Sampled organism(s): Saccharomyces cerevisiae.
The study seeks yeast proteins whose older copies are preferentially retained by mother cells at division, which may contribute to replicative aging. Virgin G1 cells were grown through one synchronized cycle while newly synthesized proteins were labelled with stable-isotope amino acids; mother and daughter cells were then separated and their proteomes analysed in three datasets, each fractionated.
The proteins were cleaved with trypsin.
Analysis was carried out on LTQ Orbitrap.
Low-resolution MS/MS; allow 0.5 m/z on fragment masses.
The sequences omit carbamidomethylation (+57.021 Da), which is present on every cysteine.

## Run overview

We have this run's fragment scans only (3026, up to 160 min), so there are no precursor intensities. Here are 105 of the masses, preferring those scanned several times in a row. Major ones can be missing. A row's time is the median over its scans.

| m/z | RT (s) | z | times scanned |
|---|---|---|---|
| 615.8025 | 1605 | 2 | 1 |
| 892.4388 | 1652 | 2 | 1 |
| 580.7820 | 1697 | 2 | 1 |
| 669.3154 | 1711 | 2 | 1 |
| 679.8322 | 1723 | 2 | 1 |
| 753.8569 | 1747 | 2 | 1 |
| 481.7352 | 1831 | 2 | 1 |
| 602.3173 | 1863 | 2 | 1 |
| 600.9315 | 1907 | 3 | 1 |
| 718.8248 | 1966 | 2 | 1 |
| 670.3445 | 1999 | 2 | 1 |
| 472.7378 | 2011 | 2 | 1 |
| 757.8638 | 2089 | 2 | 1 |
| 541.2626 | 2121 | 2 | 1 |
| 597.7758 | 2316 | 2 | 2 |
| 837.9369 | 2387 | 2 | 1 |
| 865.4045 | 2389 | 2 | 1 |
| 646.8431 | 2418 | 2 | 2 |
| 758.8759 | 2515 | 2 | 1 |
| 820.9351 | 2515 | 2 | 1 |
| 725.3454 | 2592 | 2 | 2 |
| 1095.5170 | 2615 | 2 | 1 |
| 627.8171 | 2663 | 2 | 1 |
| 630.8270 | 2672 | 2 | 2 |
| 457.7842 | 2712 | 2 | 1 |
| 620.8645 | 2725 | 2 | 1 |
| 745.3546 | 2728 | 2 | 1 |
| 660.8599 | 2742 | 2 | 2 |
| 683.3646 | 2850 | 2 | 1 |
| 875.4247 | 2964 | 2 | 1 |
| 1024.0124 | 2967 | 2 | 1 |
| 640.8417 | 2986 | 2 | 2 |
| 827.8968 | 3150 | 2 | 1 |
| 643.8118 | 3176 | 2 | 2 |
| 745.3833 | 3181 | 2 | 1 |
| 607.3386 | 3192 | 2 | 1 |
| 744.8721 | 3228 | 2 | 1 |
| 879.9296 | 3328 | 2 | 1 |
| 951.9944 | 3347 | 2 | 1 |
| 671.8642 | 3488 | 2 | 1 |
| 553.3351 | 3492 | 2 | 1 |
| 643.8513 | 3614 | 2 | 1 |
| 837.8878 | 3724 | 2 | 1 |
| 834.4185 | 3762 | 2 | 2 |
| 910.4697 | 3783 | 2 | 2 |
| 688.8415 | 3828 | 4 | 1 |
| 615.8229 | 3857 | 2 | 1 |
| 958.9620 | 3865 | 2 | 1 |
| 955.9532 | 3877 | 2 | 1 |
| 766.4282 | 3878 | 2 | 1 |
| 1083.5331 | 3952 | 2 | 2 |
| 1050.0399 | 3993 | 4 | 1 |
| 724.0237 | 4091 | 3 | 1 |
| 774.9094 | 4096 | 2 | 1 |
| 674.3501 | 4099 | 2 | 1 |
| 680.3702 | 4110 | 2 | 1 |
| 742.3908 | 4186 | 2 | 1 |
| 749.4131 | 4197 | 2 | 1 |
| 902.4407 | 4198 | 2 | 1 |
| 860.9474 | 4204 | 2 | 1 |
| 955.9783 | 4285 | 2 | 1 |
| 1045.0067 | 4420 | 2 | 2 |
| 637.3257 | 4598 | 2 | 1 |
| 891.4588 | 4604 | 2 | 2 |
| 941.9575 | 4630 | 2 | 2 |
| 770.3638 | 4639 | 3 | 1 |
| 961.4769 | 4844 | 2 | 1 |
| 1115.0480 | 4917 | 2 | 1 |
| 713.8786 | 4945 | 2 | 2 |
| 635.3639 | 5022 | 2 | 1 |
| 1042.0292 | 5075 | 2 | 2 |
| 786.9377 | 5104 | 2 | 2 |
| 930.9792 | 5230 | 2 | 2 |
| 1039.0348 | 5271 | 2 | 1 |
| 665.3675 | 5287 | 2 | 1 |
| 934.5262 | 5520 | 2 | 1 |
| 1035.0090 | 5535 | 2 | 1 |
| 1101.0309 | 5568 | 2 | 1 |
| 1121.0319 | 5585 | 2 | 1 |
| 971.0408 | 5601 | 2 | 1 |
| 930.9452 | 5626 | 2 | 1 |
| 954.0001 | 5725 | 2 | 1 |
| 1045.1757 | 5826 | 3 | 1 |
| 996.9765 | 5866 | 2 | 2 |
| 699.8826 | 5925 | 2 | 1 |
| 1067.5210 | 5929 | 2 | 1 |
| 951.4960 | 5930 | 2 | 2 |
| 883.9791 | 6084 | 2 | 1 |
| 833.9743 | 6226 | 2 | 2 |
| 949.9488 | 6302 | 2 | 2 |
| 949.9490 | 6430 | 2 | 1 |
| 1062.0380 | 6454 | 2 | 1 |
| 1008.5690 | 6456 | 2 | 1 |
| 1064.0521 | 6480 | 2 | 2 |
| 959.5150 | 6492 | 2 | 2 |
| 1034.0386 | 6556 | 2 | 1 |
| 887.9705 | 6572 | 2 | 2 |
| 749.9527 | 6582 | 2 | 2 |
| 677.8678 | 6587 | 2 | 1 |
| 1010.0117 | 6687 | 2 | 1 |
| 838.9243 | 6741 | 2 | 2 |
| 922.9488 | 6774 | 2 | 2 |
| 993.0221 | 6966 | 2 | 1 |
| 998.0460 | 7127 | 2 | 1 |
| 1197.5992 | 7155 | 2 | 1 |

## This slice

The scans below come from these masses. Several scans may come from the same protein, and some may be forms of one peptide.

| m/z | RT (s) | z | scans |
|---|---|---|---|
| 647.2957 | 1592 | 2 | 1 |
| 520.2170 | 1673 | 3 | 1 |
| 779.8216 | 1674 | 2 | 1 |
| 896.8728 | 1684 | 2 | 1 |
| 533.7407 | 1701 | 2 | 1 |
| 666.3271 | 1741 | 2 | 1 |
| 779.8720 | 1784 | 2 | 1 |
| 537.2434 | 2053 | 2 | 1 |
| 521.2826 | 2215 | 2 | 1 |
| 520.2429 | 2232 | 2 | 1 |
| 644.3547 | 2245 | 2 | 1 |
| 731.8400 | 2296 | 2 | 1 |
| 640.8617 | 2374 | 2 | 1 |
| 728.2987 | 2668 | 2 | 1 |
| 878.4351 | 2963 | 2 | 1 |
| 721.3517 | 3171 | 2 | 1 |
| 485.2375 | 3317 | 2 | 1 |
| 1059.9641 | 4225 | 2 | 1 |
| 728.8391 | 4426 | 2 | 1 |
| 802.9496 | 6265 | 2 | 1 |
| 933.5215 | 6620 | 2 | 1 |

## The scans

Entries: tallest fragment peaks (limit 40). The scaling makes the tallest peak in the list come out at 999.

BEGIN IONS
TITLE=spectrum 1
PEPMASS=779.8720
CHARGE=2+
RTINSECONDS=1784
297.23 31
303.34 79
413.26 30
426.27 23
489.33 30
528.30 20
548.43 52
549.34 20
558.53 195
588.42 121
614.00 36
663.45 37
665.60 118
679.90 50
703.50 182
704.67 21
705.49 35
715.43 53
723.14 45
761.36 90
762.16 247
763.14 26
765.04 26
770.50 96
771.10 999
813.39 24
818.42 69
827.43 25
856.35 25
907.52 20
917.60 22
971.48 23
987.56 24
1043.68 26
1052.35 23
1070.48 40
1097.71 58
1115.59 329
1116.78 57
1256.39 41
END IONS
Ion assignments: b(3)-H2O (297.23), y(2) (303.34), b(4)-H2O (426.27), y(4) (489.33), y(10)^2+ (558.53), y(5) (588.42), y(12)^2+ (679.90), y(6) (703.50), y(6) isotope (704.67), y(13)^2+ (715.43), precursor-H2O^2+ (771.10), y(7) (818.42), b(8) (856.35), y(8) (917.60), b(9) (971.48), b(10) (1070.48), y(10)-H2O (1097.71), y(10) (1115.59), y(10) isotope (1116.78)
Peptide call: EANEPTVDDVADRK
Estimated confidence: 99%
Could also be: none in contention

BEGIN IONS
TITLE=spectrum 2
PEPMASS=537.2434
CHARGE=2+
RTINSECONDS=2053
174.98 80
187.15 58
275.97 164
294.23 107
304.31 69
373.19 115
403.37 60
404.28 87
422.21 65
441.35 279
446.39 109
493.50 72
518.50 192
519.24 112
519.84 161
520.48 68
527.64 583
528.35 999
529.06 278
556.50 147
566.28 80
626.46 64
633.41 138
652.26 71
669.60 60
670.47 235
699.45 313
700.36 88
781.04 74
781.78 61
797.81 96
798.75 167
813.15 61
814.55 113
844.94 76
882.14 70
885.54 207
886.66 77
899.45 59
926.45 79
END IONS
Ion assignments: b(2) (275.97), y(2) (294.23), b(3) (404.28), y(3) (441.35), b(4) (518.50), precursor-H2O^2+ (528.35), y(4) (556.50), b(5) (633.41), y(5) (670.47), y(6) (798.75)
Peptide call: CDQNDFLR(+6)
Estimated confidence: 99%
Could also be: none in contention

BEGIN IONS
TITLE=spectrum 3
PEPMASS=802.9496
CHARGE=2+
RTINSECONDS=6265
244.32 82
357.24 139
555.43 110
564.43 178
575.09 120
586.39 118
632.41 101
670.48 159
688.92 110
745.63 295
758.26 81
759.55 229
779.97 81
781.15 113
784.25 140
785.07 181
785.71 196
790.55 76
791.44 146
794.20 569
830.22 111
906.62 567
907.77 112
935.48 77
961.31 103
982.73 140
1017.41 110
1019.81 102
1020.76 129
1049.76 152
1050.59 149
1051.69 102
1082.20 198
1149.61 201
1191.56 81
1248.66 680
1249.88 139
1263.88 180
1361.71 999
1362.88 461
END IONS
Ion assignments: y(2) (244.32), y(3) (357.24), y(5) (555.43), y(10)^2+ (575.09), b(5) (586.39), y(11)^2+ (632.41), y(6) (670.48), y(12)^2+ (688.92), y(13)^2+ (745.63), y(7)-NH3 (790.55), precursor-H2O^2+ (794.20), y(8) (906.62), y(8) isotope (907.77), b(8) (935.48), y(9) (1019.81), b(9) (1050.59), b(9) isotope (1051.69), b(10) (1149.61), b(11) (1248.66), y(11) (1263.88), b(12) (1361.71), b(12) isotope (1362.88)
Peptide call: DLIDEIVHDVVLPK
Estimated confidence: 99%
Could also be: none in contention

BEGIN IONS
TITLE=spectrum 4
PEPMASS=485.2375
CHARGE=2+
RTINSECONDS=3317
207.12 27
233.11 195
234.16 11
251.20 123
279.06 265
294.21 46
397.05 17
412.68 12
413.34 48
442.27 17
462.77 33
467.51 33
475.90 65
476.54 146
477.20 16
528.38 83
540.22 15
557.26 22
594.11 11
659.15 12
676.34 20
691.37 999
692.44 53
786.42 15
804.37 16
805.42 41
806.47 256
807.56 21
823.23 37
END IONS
Ion assignments: a(2) (251.20), b(2) (279.06), y(3) (413.34), precursor-H2O^2+ (476.54), y(4) (528.38), b(4) (557.26), y(5) (691.37), y(5) isotope (692.44), y(6) (806.47), y(6) isotope (807.56)
Peptide call: YDYDLFK(+6)
Estimated confidence: 99%
Could also be: none in contention

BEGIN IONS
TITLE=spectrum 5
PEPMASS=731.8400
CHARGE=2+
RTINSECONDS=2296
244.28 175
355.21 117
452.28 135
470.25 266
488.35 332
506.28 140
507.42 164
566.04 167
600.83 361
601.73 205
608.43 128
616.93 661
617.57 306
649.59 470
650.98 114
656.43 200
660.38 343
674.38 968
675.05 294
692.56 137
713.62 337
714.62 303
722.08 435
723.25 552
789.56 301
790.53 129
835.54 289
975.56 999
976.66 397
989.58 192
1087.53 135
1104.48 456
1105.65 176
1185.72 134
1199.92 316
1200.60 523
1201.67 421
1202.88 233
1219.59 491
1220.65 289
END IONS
Ion assignments: y(2) (244.28), y(3)-H2O (355.21), b(4)-H2O (470.25), b(4) or y(8)^2+ (488.35), y(10)^2+ (616.93), b(5)-H2O (656.43), y(6) (660.38), b(5) (674.38), precursor-H2O^2+ (723.25), y(7) (789.56), y(7) isotope (790.53), y(8) (975.56), y(8) isotope (976.66), y(9)-NH3 (1087.53), y(9) (1104.48), y(9) isotope (1105.65), b(10) (1219.59), b(10) isotope (1220.65)
Peptide call: DDKEWESSIEPK
Estimated confidence: 99%
Could also be: none in contention

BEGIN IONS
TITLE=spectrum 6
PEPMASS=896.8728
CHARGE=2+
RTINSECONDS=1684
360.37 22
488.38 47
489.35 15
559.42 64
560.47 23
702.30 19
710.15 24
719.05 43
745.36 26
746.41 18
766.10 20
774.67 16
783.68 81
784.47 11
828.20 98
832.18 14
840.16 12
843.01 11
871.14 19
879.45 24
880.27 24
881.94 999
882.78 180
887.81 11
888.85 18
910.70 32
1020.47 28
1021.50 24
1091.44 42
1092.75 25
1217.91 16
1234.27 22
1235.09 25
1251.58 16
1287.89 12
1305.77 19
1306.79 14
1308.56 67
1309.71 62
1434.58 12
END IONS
Ion assignments: y(3) (360.37), y(5) (488.38), y(5) isotope (489.35), y(6) (559.42), y(6) isotope (560.47), y(14)^2+ (719.05), y(15)^2+ (783.68), y(11) (1091.44), y(13) (1308.56), y(13) isotope (1309.71)
Peptide call: NIEQGCADCGEAGAGQR
Estimated confidence: 99%
Could also be: none in contention

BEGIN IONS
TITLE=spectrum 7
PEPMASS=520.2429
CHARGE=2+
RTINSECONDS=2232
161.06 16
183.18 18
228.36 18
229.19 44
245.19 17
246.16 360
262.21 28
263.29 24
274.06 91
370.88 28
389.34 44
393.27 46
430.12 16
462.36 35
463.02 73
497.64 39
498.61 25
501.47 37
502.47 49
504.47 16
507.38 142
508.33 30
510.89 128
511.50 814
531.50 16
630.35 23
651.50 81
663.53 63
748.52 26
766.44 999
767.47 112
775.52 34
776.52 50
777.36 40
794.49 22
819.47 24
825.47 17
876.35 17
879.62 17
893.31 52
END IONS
Ion assignments: y(2)-NH3 (229.19), y(2) or a(2) (246.16), b(2) (274.06), b(3) (389.34), y(3) (393.27), precursor-H2O^2+ (511.50), y(5) (651.50), y(6)-H2O (748.52), y(6) (766.44), y(6) isotope (767.47), b(6) (794.49), b(7) (893.31)
Peptide call: CIDEEFVK
Estimated confidence: 99%
Could also be: none in contention

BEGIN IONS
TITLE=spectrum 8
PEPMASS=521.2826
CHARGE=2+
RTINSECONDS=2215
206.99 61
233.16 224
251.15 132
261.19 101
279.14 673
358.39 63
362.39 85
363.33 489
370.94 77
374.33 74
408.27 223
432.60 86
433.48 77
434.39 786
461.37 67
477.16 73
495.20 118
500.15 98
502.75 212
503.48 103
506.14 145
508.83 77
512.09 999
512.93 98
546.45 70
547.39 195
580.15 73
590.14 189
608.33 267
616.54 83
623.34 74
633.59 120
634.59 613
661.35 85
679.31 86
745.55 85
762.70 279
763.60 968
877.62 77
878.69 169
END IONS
Ion assignments: a(2) (251.15), b(2)-H2O (261.19), b(2) (279.14), y(3) (363.33), b(3) (408.27), y(4) (434.39), b(4)-H2O (477.16), b(4) (495.20), precursor-H2O^2+ (512.09), y(5) (547.39), b(5) (608.33), y(6)-H2O (616.54), y(6) (634.59), b(6)-H2O (661.35), b(6) (679.31), y(7)-H2O (745.55), y(7) (763.60), y(8) (878.69)
Peptide call: YDESIAPLK(+6)
Estimated confidence: 99%
Could also be: none in contention

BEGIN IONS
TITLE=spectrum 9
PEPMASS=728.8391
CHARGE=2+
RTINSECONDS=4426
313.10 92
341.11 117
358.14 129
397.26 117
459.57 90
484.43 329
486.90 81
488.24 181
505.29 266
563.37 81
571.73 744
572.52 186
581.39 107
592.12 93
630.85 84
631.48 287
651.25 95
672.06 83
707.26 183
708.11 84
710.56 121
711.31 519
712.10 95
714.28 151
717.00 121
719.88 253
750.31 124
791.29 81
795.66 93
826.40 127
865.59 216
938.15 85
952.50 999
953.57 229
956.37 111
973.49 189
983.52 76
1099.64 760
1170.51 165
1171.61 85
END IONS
Ion assignments: b(4)-NH3 (341.11), b(4) (358.14), b(5)-NH3 (488.24), b(5) (505.29), b(6) (592.12), b(7) (707.26), b(7) isotope (708.11), precursor-H2O^2+ (719.88), y(6) (750.31), y(7) (865.59), y(8) (952.50), y(8) isotope (953.57), y(9) (1099.64), y(10) (1170.51), y(10) isotope (1171.61)
Peptide call: GNDAFSDLFSYSK(+6)
Estimated confidence: 90%
Could also be: none in contention

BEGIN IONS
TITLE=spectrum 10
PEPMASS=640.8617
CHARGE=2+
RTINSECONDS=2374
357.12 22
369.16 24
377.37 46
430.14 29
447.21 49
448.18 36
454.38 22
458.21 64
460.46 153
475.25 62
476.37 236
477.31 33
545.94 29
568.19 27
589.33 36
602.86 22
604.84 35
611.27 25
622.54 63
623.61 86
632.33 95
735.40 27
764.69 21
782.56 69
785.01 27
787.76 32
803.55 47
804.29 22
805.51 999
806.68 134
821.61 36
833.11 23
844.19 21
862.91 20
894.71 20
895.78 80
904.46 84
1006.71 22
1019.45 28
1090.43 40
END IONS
Ion assignments: b(3) (377.37), b(4)-H2O (458.21), b(4) (476.37), b(4) isotope (477.31), b(5) (589.33), b(7) (803.55), y(7) (805.51), y(7) isotope (806.68), y(8) (904.46), y(9) (1019.45)
Peptide call: EK(+4)DVITLDDPK(+4)
Estimated confidence: 75%
Could also be: none in contention

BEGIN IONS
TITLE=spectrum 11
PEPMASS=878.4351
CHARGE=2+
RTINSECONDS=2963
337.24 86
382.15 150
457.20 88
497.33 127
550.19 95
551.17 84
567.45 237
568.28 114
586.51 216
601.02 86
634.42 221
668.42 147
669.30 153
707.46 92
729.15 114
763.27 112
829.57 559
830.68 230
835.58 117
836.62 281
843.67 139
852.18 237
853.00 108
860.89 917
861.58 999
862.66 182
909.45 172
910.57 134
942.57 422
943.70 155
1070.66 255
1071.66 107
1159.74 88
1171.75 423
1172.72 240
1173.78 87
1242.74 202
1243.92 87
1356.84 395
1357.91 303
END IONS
Ion assignments: b(5)-NH3 (497.33), b(6)-H2O (567.45), y(4) (586.51), b(7)-H2O (668.42), y(6) (829.57), y(6) isotope (830.68), y(7) (942.57), y(7) isotope (943.70), y(8) (1070.66), y(8) isotope (1071.66), y(9) (1171.75), y(9) isotope (1172.72), y(10) (1242.74), y(10) isotope (1243.92), y(11) (1356.84), y(11) isotope (1357.91)
Peptide call: ENGVNATQINEELYR(+6)
Estimated confidence: 99%
Could also be: none in contention

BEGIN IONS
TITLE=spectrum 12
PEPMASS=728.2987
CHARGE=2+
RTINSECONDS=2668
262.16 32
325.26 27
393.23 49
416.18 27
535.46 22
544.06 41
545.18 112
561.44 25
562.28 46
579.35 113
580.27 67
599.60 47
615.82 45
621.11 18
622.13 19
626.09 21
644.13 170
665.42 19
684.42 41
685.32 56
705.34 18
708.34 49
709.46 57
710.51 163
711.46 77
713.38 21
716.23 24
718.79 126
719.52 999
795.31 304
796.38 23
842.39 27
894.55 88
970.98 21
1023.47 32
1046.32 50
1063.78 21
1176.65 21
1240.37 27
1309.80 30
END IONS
Ion assignments: y(2) (262.16), y(3) (393.23), b(4)-NH3 (416.18), b(5)-NH3 (545.18), y(4)-H2O (561.44), y(4) (579.35), y(5) (708.34), precursor-H2O^2+ (719.52), y(6) (795.31), y(6) isotope (796.38), y(7) (894.55), y(8) (1023.47)
Peptide call: QSGCEVSEWMDK
Estimated confidence: 99%
Could also be: none in contention

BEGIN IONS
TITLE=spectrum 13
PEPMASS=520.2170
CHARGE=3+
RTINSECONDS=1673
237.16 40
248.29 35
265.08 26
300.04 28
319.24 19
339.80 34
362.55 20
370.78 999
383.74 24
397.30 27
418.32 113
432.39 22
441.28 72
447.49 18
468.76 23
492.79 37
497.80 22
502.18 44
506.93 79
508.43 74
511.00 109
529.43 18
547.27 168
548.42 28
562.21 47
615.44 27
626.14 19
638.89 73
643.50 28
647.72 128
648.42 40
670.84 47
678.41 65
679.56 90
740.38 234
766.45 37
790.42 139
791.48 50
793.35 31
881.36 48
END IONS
Ion assignments: a(2) (237.16), b(2) (265.08), y(5)^2+ (339.80), b(6)^2+ (383.74), y(6)^2+ (397.30), y(3) (418.32), b(7)^2+ (441.28), b(8)^2+ (506.93), b(4) (508.43), y(4) (547.27), y(4) isotope (548.42), y(10)^2+ (647.72), y(5) (678.41), b(6) (766.45), y(6) (793.35), b(7) (881.36)
Peptide call: TYKDEEDMENER
Estimated confidence: 99%
Could also be: none in contention

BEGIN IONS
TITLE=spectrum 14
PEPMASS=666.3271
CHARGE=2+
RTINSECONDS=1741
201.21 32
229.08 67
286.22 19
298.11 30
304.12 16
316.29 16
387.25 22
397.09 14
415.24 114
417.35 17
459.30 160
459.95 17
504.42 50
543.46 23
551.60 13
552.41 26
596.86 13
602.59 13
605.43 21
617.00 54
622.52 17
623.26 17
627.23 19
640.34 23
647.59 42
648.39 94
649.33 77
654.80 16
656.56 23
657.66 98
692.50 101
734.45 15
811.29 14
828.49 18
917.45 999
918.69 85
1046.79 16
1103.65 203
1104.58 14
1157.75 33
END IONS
Ion assignments: a(2) (201.21), b(2) (229.08), a(4) (387.25), b(4) (415.24), y(3) (417.35), y(8)^2+ (459.30), y(4) (504.42), y(10)-H2O^2+ (543.46), y(10)^2+ (552.41), y(5) (605.43), y(11)^2+ (617.00), b(6) (640.34), precursor-H2O^2+ (657.66), y(6) (692.50), b(8) (828.49), y(8) (917.45), y(10) (1103.65), y(10) isotope (1104.58), b(11) (1157.75)
Peptide call: VEGEPQSTSIER
Estimated confidence: 99%
Could also be: none in contention

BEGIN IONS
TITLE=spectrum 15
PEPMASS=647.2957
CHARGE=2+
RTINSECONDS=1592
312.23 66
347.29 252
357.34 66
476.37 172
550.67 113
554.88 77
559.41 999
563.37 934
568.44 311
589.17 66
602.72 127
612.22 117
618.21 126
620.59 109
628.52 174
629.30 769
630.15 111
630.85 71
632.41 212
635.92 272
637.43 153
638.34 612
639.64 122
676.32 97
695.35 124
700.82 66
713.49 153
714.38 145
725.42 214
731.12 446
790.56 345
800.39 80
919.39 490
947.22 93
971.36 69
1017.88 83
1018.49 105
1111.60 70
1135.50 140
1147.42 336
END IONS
Ion assignments: y(3) (347.29), b(4)-H2O (357.34), y(4) (476.37), y(10)-H2O^2+ (559.41), y(5) (563.37), y(10)^2+ (568.44), y(11)^2+ (612.22), b(6) (618.21), precursor-H2O^2+ (638.34), y(6) (676.32), b(7) (731.12), y(7) (790.56), b(8)-H2O (800.39), y(8) (919.39), b(9) (947.22), b(10) (1018.49), y(10) (1135.50), b(11) (1147.42)
Peptide call: ASSEENISEAEK
Estimated confidence: 99%
Could also be: none in contention

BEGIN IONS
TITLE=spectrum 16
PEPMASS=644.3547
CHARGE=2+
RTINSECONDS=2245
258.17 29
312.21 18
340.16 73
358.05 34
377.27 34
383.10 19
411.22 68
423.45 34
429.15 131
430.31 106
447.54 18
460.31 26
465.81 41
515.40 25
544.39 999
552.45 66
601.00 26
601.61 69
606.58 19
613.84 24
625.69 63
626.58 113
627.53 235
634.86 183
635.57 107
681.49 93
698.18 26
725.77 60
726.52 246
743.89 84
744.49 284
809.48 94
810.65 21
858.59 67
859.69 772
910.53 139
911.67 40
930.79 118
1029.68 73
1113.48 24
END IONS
Ion assignments: b(3)-H2O (340.16), b(4)-H2O (411.22), b(4) (429.15), y(9)^2+ (465.81), y(10)^2+ (515.40), precursor-H2O^2+ (635.57), y(7)-H2O (744.49), y(8) (859.69), y(9) (930.79), y(10) (1029.68)
Peptide call: EEVAPLVPSANR(+6)
Estimated confidence: 45%
Could also be: none in contention

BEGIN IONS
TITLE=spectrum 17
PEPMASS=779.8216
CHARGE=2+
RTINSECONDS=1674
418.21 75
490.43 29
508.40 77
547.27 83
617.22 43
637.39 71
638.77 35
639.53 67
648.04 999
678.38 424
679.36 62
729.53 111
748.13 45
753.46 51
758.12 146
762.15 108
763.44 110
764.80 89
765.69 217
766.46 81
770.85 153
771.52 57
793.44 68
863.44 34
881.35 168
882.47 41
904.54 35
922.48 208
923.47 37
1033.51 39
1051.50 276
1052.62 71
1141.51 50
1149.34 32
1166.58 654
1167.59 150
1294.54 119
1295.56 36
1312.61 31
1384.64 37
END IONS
Same neutral mass as scan 13, in a different charge state and at about the same time. Shared peaks include that scan's b(4), b(7), y(3), y(4), y(5), y(6) and y(10)^2+.
Ion assignments: y(3) (418.21), b(4)-H2O (490.43), b(4) (508.40), y(4) (547.27), b(5) (637.39), y(10)^2+ (648.04), y(5) (678.38), y(5) isotope (679.36), y(11)^2+ (729.53), precursor-H2O^2+ (770.85), y(6) (793.44), b(7)-H2O (863.44), b(7) (881.35), b(7) isotope (882.47), y(7)-H2O (904.54), y(7) (922.48), y(7) isotope (923.47), y(8)-H2O (1033.51), y(8) (1051.50), y(8) isotope (1052.62), b(9) (1141.51), y(9) (1166.58), y(9) isotope (1167.59), y(10) (1294.54), y(10) isotope (1295.56), b(11) (1384.64)
Peptide call: TYKDEEDMENER
Estimated confidence: 99%
Could also be: none in contention

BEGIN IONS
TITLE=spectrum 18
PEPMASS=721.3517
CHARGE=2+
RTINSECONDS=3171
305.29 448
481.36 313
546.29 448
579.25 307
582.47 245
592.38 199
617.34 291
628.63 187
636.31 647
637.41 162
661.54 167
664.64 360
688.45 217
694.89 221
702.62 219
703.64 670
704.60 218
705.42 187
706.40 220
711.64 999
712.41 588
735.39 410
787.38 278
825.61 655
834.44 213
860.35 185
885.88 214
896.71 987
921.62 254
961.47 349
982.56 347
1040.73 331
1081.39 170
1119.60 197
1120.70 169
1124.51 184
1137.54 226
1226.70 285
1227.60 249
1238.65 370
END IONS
Ion assignments: y(5) (481.36), b(5) (546.29), y(6) (582.47), b(6) (617.34), y(8) (825.61), b(8) (860.35), y(9) (896.71), b(9) (961.47)
Peptide call: GMEDIANETGLTGK(+6)
Estimated confidence: 90%
Could also be: none in contention

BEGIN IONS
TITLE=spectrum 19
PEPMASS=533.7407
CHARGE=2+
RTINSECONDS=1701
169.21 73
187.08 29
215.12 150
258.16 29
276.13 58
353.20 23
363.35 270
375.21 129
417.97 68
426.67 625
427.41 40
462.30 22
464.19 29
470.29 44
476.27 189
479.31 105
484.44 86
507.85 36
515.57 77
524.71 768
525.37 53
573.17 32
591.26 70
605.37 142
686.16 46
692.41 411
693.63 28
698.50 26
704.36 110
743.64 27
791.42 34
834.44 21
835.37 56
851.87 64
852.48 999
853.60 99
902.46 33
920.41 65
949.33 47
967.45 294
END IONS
Ion assignments: a(2) (187.08), b(2) (215.12), y(2)-H2O (258.16), y(2) (276.13), y(3) (363.35), b(3) (375.21), y(7)^2+ (426.67), b(4) (462.30), y(4) (476.27), y(8)^2+ (484.44), precursor-H2O^2+ (524.71), b(5)-H2O (573.17), b(5) (591.26), y(5) (605.37), y(6) (692.41), b(6) (704.36), b(7) (791.42), y(7)-H2O (834.44), y(7)-NH3 (835.37), y(7) (852.48), y(7) isotope (853.60), b(8)-H2O (902.46), b(8) (920.41), y(8) (967.45)
Peptide call: VDCSELSEK
Estimated confidence: 99%
Could also be: none in contention

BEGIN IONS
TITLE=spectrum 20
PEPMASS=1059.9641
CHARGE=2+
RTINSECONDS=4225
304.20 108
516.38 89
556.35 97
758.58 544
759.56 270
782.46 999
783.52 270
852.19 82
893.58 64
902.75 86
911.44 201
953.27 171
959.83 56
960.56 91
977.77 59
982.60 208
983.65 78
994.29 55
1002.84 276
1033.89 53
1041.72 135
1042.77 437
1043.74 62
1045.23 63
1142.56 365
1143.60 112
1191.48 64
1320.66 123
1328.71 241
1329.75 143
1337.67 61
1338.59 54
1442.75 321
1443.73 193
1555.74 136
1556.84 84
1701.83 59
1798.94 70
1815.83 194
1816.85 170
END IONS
Ion assignments: y(2) (304.20), y(4) (556.35), y(6) (782.46), y(6) isotope (783.52), y(13)^2+ (852.19), y(14)^2+ (902.75), y(7) (911.44), y(15)^2+ (953.27), b(8)-NH3 (960.56), y(8) (982.60), y(8) isotope (983.65), y(16)^2+ (1002.84), y(9) (1142.56), y(9) isotope (1143.60), b(10)-NH3 (1191.48), b(11)-NH3 (1320.66), y(10) (1328.71), y(10) isotope (1329.75), b(11) (1337.67), b(11) isotope (1338.59), y(11) (1442.75), y(11) isotope (1443.73), y(12) (1555.74), y(12) isotope (1556.84), b(15)-NH3 (1798.94), b(15) (1815.83), b(15) isotope (1816.85)
Peptide call: DVTTFLNWCAEPEHDER
Estimated confidence: 99%
Could also be: none in contention

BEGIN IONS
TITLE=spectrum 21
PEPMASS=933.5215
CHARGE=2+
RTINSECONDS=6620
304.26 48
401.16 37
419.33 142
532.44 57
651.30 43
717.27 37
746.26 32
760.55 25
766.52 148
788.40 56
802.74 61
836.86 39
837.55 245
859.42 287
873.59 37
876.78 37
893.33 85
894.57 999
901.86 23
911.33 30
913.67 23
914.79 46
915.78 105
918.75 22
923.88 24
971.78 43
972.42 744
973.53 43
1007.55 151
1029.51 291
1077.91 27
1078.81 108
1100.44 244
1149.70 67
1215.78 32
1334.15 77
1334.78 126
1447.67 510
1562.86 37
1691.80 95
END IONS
Ion assignments: b(5) (532.44), y(14)-H2O^2+ (766.52), b(8) (859.42), y(8) (894.57), b(9) (972.42), b(9) isotope (973.53), y(9) (1007.55), y(12) (1334.78)
Peptide call: TSKSKVVELLTNGTNFK
Estimated confidence: 85%
Could also be: none in contention

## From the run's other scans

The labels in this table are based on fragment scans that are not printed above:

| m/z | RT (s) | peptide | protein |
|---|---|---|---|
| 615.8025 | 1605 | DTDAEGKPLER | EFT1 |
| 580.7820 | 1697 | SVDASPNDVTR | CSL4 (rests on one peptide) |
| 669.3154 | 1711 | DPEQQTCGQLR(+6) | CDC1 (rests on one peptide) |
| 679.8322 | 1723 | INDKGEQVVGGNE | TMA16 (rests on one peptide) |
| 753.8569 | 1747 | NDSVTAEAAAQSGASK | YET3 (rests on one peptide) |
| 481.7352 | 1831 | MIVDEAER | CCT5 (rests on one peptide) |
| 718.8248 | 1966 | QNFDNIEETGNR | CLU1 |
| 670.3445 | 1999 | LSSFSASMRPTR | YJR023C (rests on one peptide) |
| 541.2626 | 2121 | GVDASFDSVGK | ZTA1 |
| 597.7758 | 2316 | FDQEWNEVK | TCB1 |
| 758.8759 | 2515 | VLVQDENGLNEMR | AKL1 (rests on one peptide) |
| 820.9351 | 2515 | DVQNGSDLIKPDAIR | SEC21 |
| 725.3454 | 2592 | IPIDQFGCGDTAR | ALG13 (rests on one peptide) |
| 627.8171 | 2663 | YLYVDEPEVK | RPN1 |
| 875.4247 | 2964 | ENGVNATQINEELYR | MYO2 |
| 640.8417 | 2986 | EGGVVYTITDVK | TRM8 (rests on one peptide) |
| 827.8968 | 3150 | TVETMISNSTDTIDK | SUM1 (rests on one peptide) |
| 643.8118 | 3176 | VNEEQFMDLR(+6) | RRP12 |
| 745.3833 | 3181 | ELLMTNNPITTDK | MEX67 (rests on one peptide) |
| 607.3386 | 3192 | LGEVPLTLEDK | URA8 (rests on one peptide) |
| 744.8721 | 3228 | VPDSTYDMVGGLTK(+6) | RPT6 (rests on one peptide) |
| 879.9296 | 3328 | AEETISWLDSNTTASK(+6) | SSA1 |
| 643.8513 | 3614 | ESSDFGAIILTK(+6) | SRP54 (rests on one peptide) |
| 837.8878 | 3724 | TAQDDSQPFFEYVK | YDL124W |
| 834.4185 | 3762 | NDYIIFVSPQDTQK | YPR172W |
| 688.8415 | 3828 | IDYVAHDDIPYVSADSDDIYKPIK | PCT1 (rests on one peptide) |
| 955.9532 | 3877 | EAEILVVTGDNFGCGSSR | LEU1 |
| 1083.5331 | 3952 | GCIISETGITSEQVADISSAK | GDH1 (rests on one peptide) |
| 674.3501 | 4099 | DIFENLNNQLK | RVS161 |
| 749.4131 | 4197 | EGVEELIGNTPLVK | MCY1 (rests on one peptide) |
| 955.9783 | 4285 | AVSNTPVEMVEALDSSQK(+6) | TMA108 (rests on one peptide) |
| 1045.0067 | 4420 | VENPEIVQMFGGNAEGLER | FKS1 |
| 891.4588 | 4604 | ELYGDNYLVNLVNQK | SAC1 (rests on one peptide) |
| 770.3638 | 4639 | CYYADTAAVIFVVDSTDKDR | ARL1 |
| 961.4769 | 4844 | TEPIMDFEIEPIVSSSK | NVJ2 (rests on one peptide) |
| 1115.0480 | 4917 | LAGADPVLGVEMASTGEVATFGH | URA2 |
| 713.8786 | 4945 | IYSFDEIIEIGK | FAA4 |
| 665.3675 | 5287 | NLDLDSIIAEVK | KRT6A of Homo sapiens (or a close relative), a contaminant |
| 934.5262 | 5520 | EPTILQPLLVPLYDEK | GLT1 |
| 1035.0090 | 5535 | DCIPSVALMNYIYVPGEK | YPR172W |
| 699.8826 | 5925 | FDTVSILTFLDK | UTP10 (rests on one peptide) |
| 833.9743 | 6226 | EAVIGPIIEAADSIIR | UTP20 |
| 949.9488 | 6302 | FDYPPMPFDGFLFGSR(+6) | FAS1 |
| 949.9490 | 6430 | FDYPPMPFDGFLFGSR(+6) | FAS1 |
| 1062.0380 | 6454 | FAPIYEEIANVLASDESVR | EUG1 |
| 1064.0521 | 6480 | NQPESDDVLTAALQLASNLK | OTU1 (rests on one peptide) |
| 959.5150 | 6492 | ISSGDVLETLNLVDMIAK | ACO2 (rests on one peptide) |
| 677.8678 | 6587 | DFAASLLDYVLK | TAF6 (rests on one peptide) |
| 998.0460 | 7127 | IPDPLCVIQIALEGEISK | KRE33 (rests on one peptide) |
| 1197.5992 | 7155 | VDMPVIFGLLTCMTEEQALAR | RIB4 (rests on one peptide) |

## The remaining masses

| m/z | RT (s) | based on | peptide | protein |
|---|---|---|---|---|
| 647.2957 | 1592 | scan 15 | ASSEENISEAEK | TIF4631 |
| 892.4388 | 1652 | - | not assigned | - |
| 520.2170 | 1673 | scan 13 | TYKDEEDMENER | UTP20 |
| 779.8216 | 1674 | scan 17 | TYKDEEDMENER | UTP20 |
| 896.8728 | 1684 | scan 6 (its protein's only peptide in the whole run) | NIEQGCADCGEAGAGQR | YDL177C (rests on one peptide) |
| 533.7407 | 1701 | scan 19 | VDCSELSEK | HSP104 |
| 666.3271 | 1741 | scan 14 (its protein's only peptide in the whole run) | VEGEPQSTSIER | NKP1 (rests on one peptide) |
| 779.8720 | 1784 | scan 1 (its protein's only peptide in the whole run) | EANEPTVDDVADRK | YPR148C (rests on one peptide) |
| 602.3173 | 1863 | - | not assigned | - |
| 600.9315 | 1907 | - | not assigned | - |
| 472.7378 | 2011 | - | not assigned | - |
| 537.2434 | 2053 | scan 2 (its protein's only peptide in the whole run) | CDQNDFLR(+6) | DIM1 (rests on one peptide) |
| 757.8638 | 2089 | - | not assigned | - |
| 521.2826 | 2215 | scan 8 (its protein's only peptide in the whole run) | YDESIAPLK(+6) | SEY1 (rests on one peptide) |
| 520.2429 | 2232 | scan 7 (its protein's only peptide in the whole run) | CIDEEFVK | TFA2 (rests on one peptide) |
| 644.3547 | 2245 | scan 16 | EEVAPLVPSANR(+6) (only a guess) | TIF4631, if the peptide is right |
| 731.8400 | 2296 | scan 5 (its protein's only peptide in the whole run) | DDKEWESSIEPK | YNR021W (rests on one peptide) |
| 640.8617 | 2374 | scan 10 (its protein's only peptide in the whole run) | EK(+4)DVITLDDPK(+4) (uncertain) | RLF2, if the peptide is right (rests on one peptide) |
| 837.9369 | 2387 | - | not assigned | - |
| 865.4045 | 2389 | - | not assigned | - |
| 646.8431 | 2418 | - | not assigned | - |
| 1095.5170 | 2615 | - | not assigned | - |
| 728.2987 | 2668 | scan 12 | QSGCEVSEWMDK | ROK1 |
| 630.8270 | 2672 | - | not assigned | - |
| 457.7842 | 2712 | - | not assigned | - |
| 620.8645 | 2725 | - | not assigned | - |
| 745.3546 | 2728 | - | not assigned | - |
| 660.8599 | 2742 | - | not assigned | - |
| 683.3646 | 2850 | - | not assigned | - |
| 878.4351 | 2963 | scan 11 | ENGVNATQINEELYR(+6) | MYO2 |
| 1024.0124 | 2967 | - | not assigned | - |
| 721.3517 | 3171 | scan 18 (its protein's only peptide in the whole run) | GMEDIANETGLTGK(+6) | MOT1 (rests on one peptide) |
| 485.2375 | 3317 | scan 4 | YDYDLFK(+6) | HSP104 |
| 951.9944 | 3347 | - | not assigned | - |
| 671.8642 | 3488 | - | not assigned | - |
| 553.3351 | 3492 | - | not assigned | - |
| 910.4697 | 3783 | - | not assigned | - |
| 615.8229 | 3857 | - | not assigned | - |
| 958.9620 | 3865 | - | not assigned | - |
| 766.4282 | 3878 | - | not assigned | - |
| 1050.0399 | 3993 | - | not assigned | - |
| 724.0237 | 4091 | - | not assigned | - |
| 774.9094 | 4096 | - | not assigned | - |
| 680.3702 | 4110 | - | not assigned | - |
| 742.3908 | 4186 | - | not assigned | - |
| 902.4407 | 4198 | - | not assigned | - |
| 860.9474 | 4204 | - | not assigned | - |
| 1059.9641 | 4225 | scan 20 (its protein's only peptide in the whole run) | DVTTFLNWCAEPEHDER | CYT1 (rests on one peptide) |
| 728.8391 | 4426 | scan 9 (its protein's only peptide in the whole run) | GNDAFSDLFSYSK(+6) | ENT5 (rests on one peptide) |
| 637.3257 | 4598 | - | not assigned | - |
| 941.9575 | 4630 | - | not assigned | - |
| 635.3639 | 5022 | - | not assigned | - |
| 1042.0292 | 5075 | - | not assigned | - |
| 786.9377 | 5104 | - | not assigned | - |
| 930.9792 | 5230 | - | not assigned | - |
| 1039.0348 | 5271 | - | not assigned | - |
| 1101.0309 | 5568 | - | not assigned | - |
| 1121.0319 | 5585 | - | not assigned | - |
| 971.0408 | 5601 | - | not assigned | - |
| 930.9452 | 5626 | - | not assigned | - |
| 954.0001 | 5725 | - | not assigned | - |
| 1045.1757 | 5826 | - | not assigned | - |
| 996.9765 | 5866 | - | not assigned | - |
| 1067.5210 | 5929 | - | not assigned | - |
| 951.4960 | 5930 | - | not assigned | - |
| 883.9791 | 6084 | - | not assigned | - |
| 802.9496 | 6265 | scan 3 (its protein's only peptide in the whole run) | DLIDEIVHDVVLPK | CDC123 (rests on one peptide) |
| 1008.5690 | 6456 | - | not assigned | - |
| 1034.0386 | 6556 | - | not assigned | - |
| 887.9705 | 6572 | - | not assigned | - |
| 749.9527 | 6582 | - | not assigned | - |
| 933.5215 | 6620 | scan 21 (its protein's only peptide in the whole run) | TSKSKVVELLTNGTNFK | GPT2 (rests on one peptide) |
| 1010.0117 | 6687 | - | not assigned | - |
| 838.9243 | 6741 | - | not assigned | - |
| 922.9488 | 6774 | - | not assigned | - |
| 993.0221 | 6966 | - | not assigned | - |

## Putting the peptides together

- Scans 4 and 19: 2 peptides of Heat shock protein 104 (HSP104, P31539). These scans cover residues 60-66 and 641-649 of its 908 residues.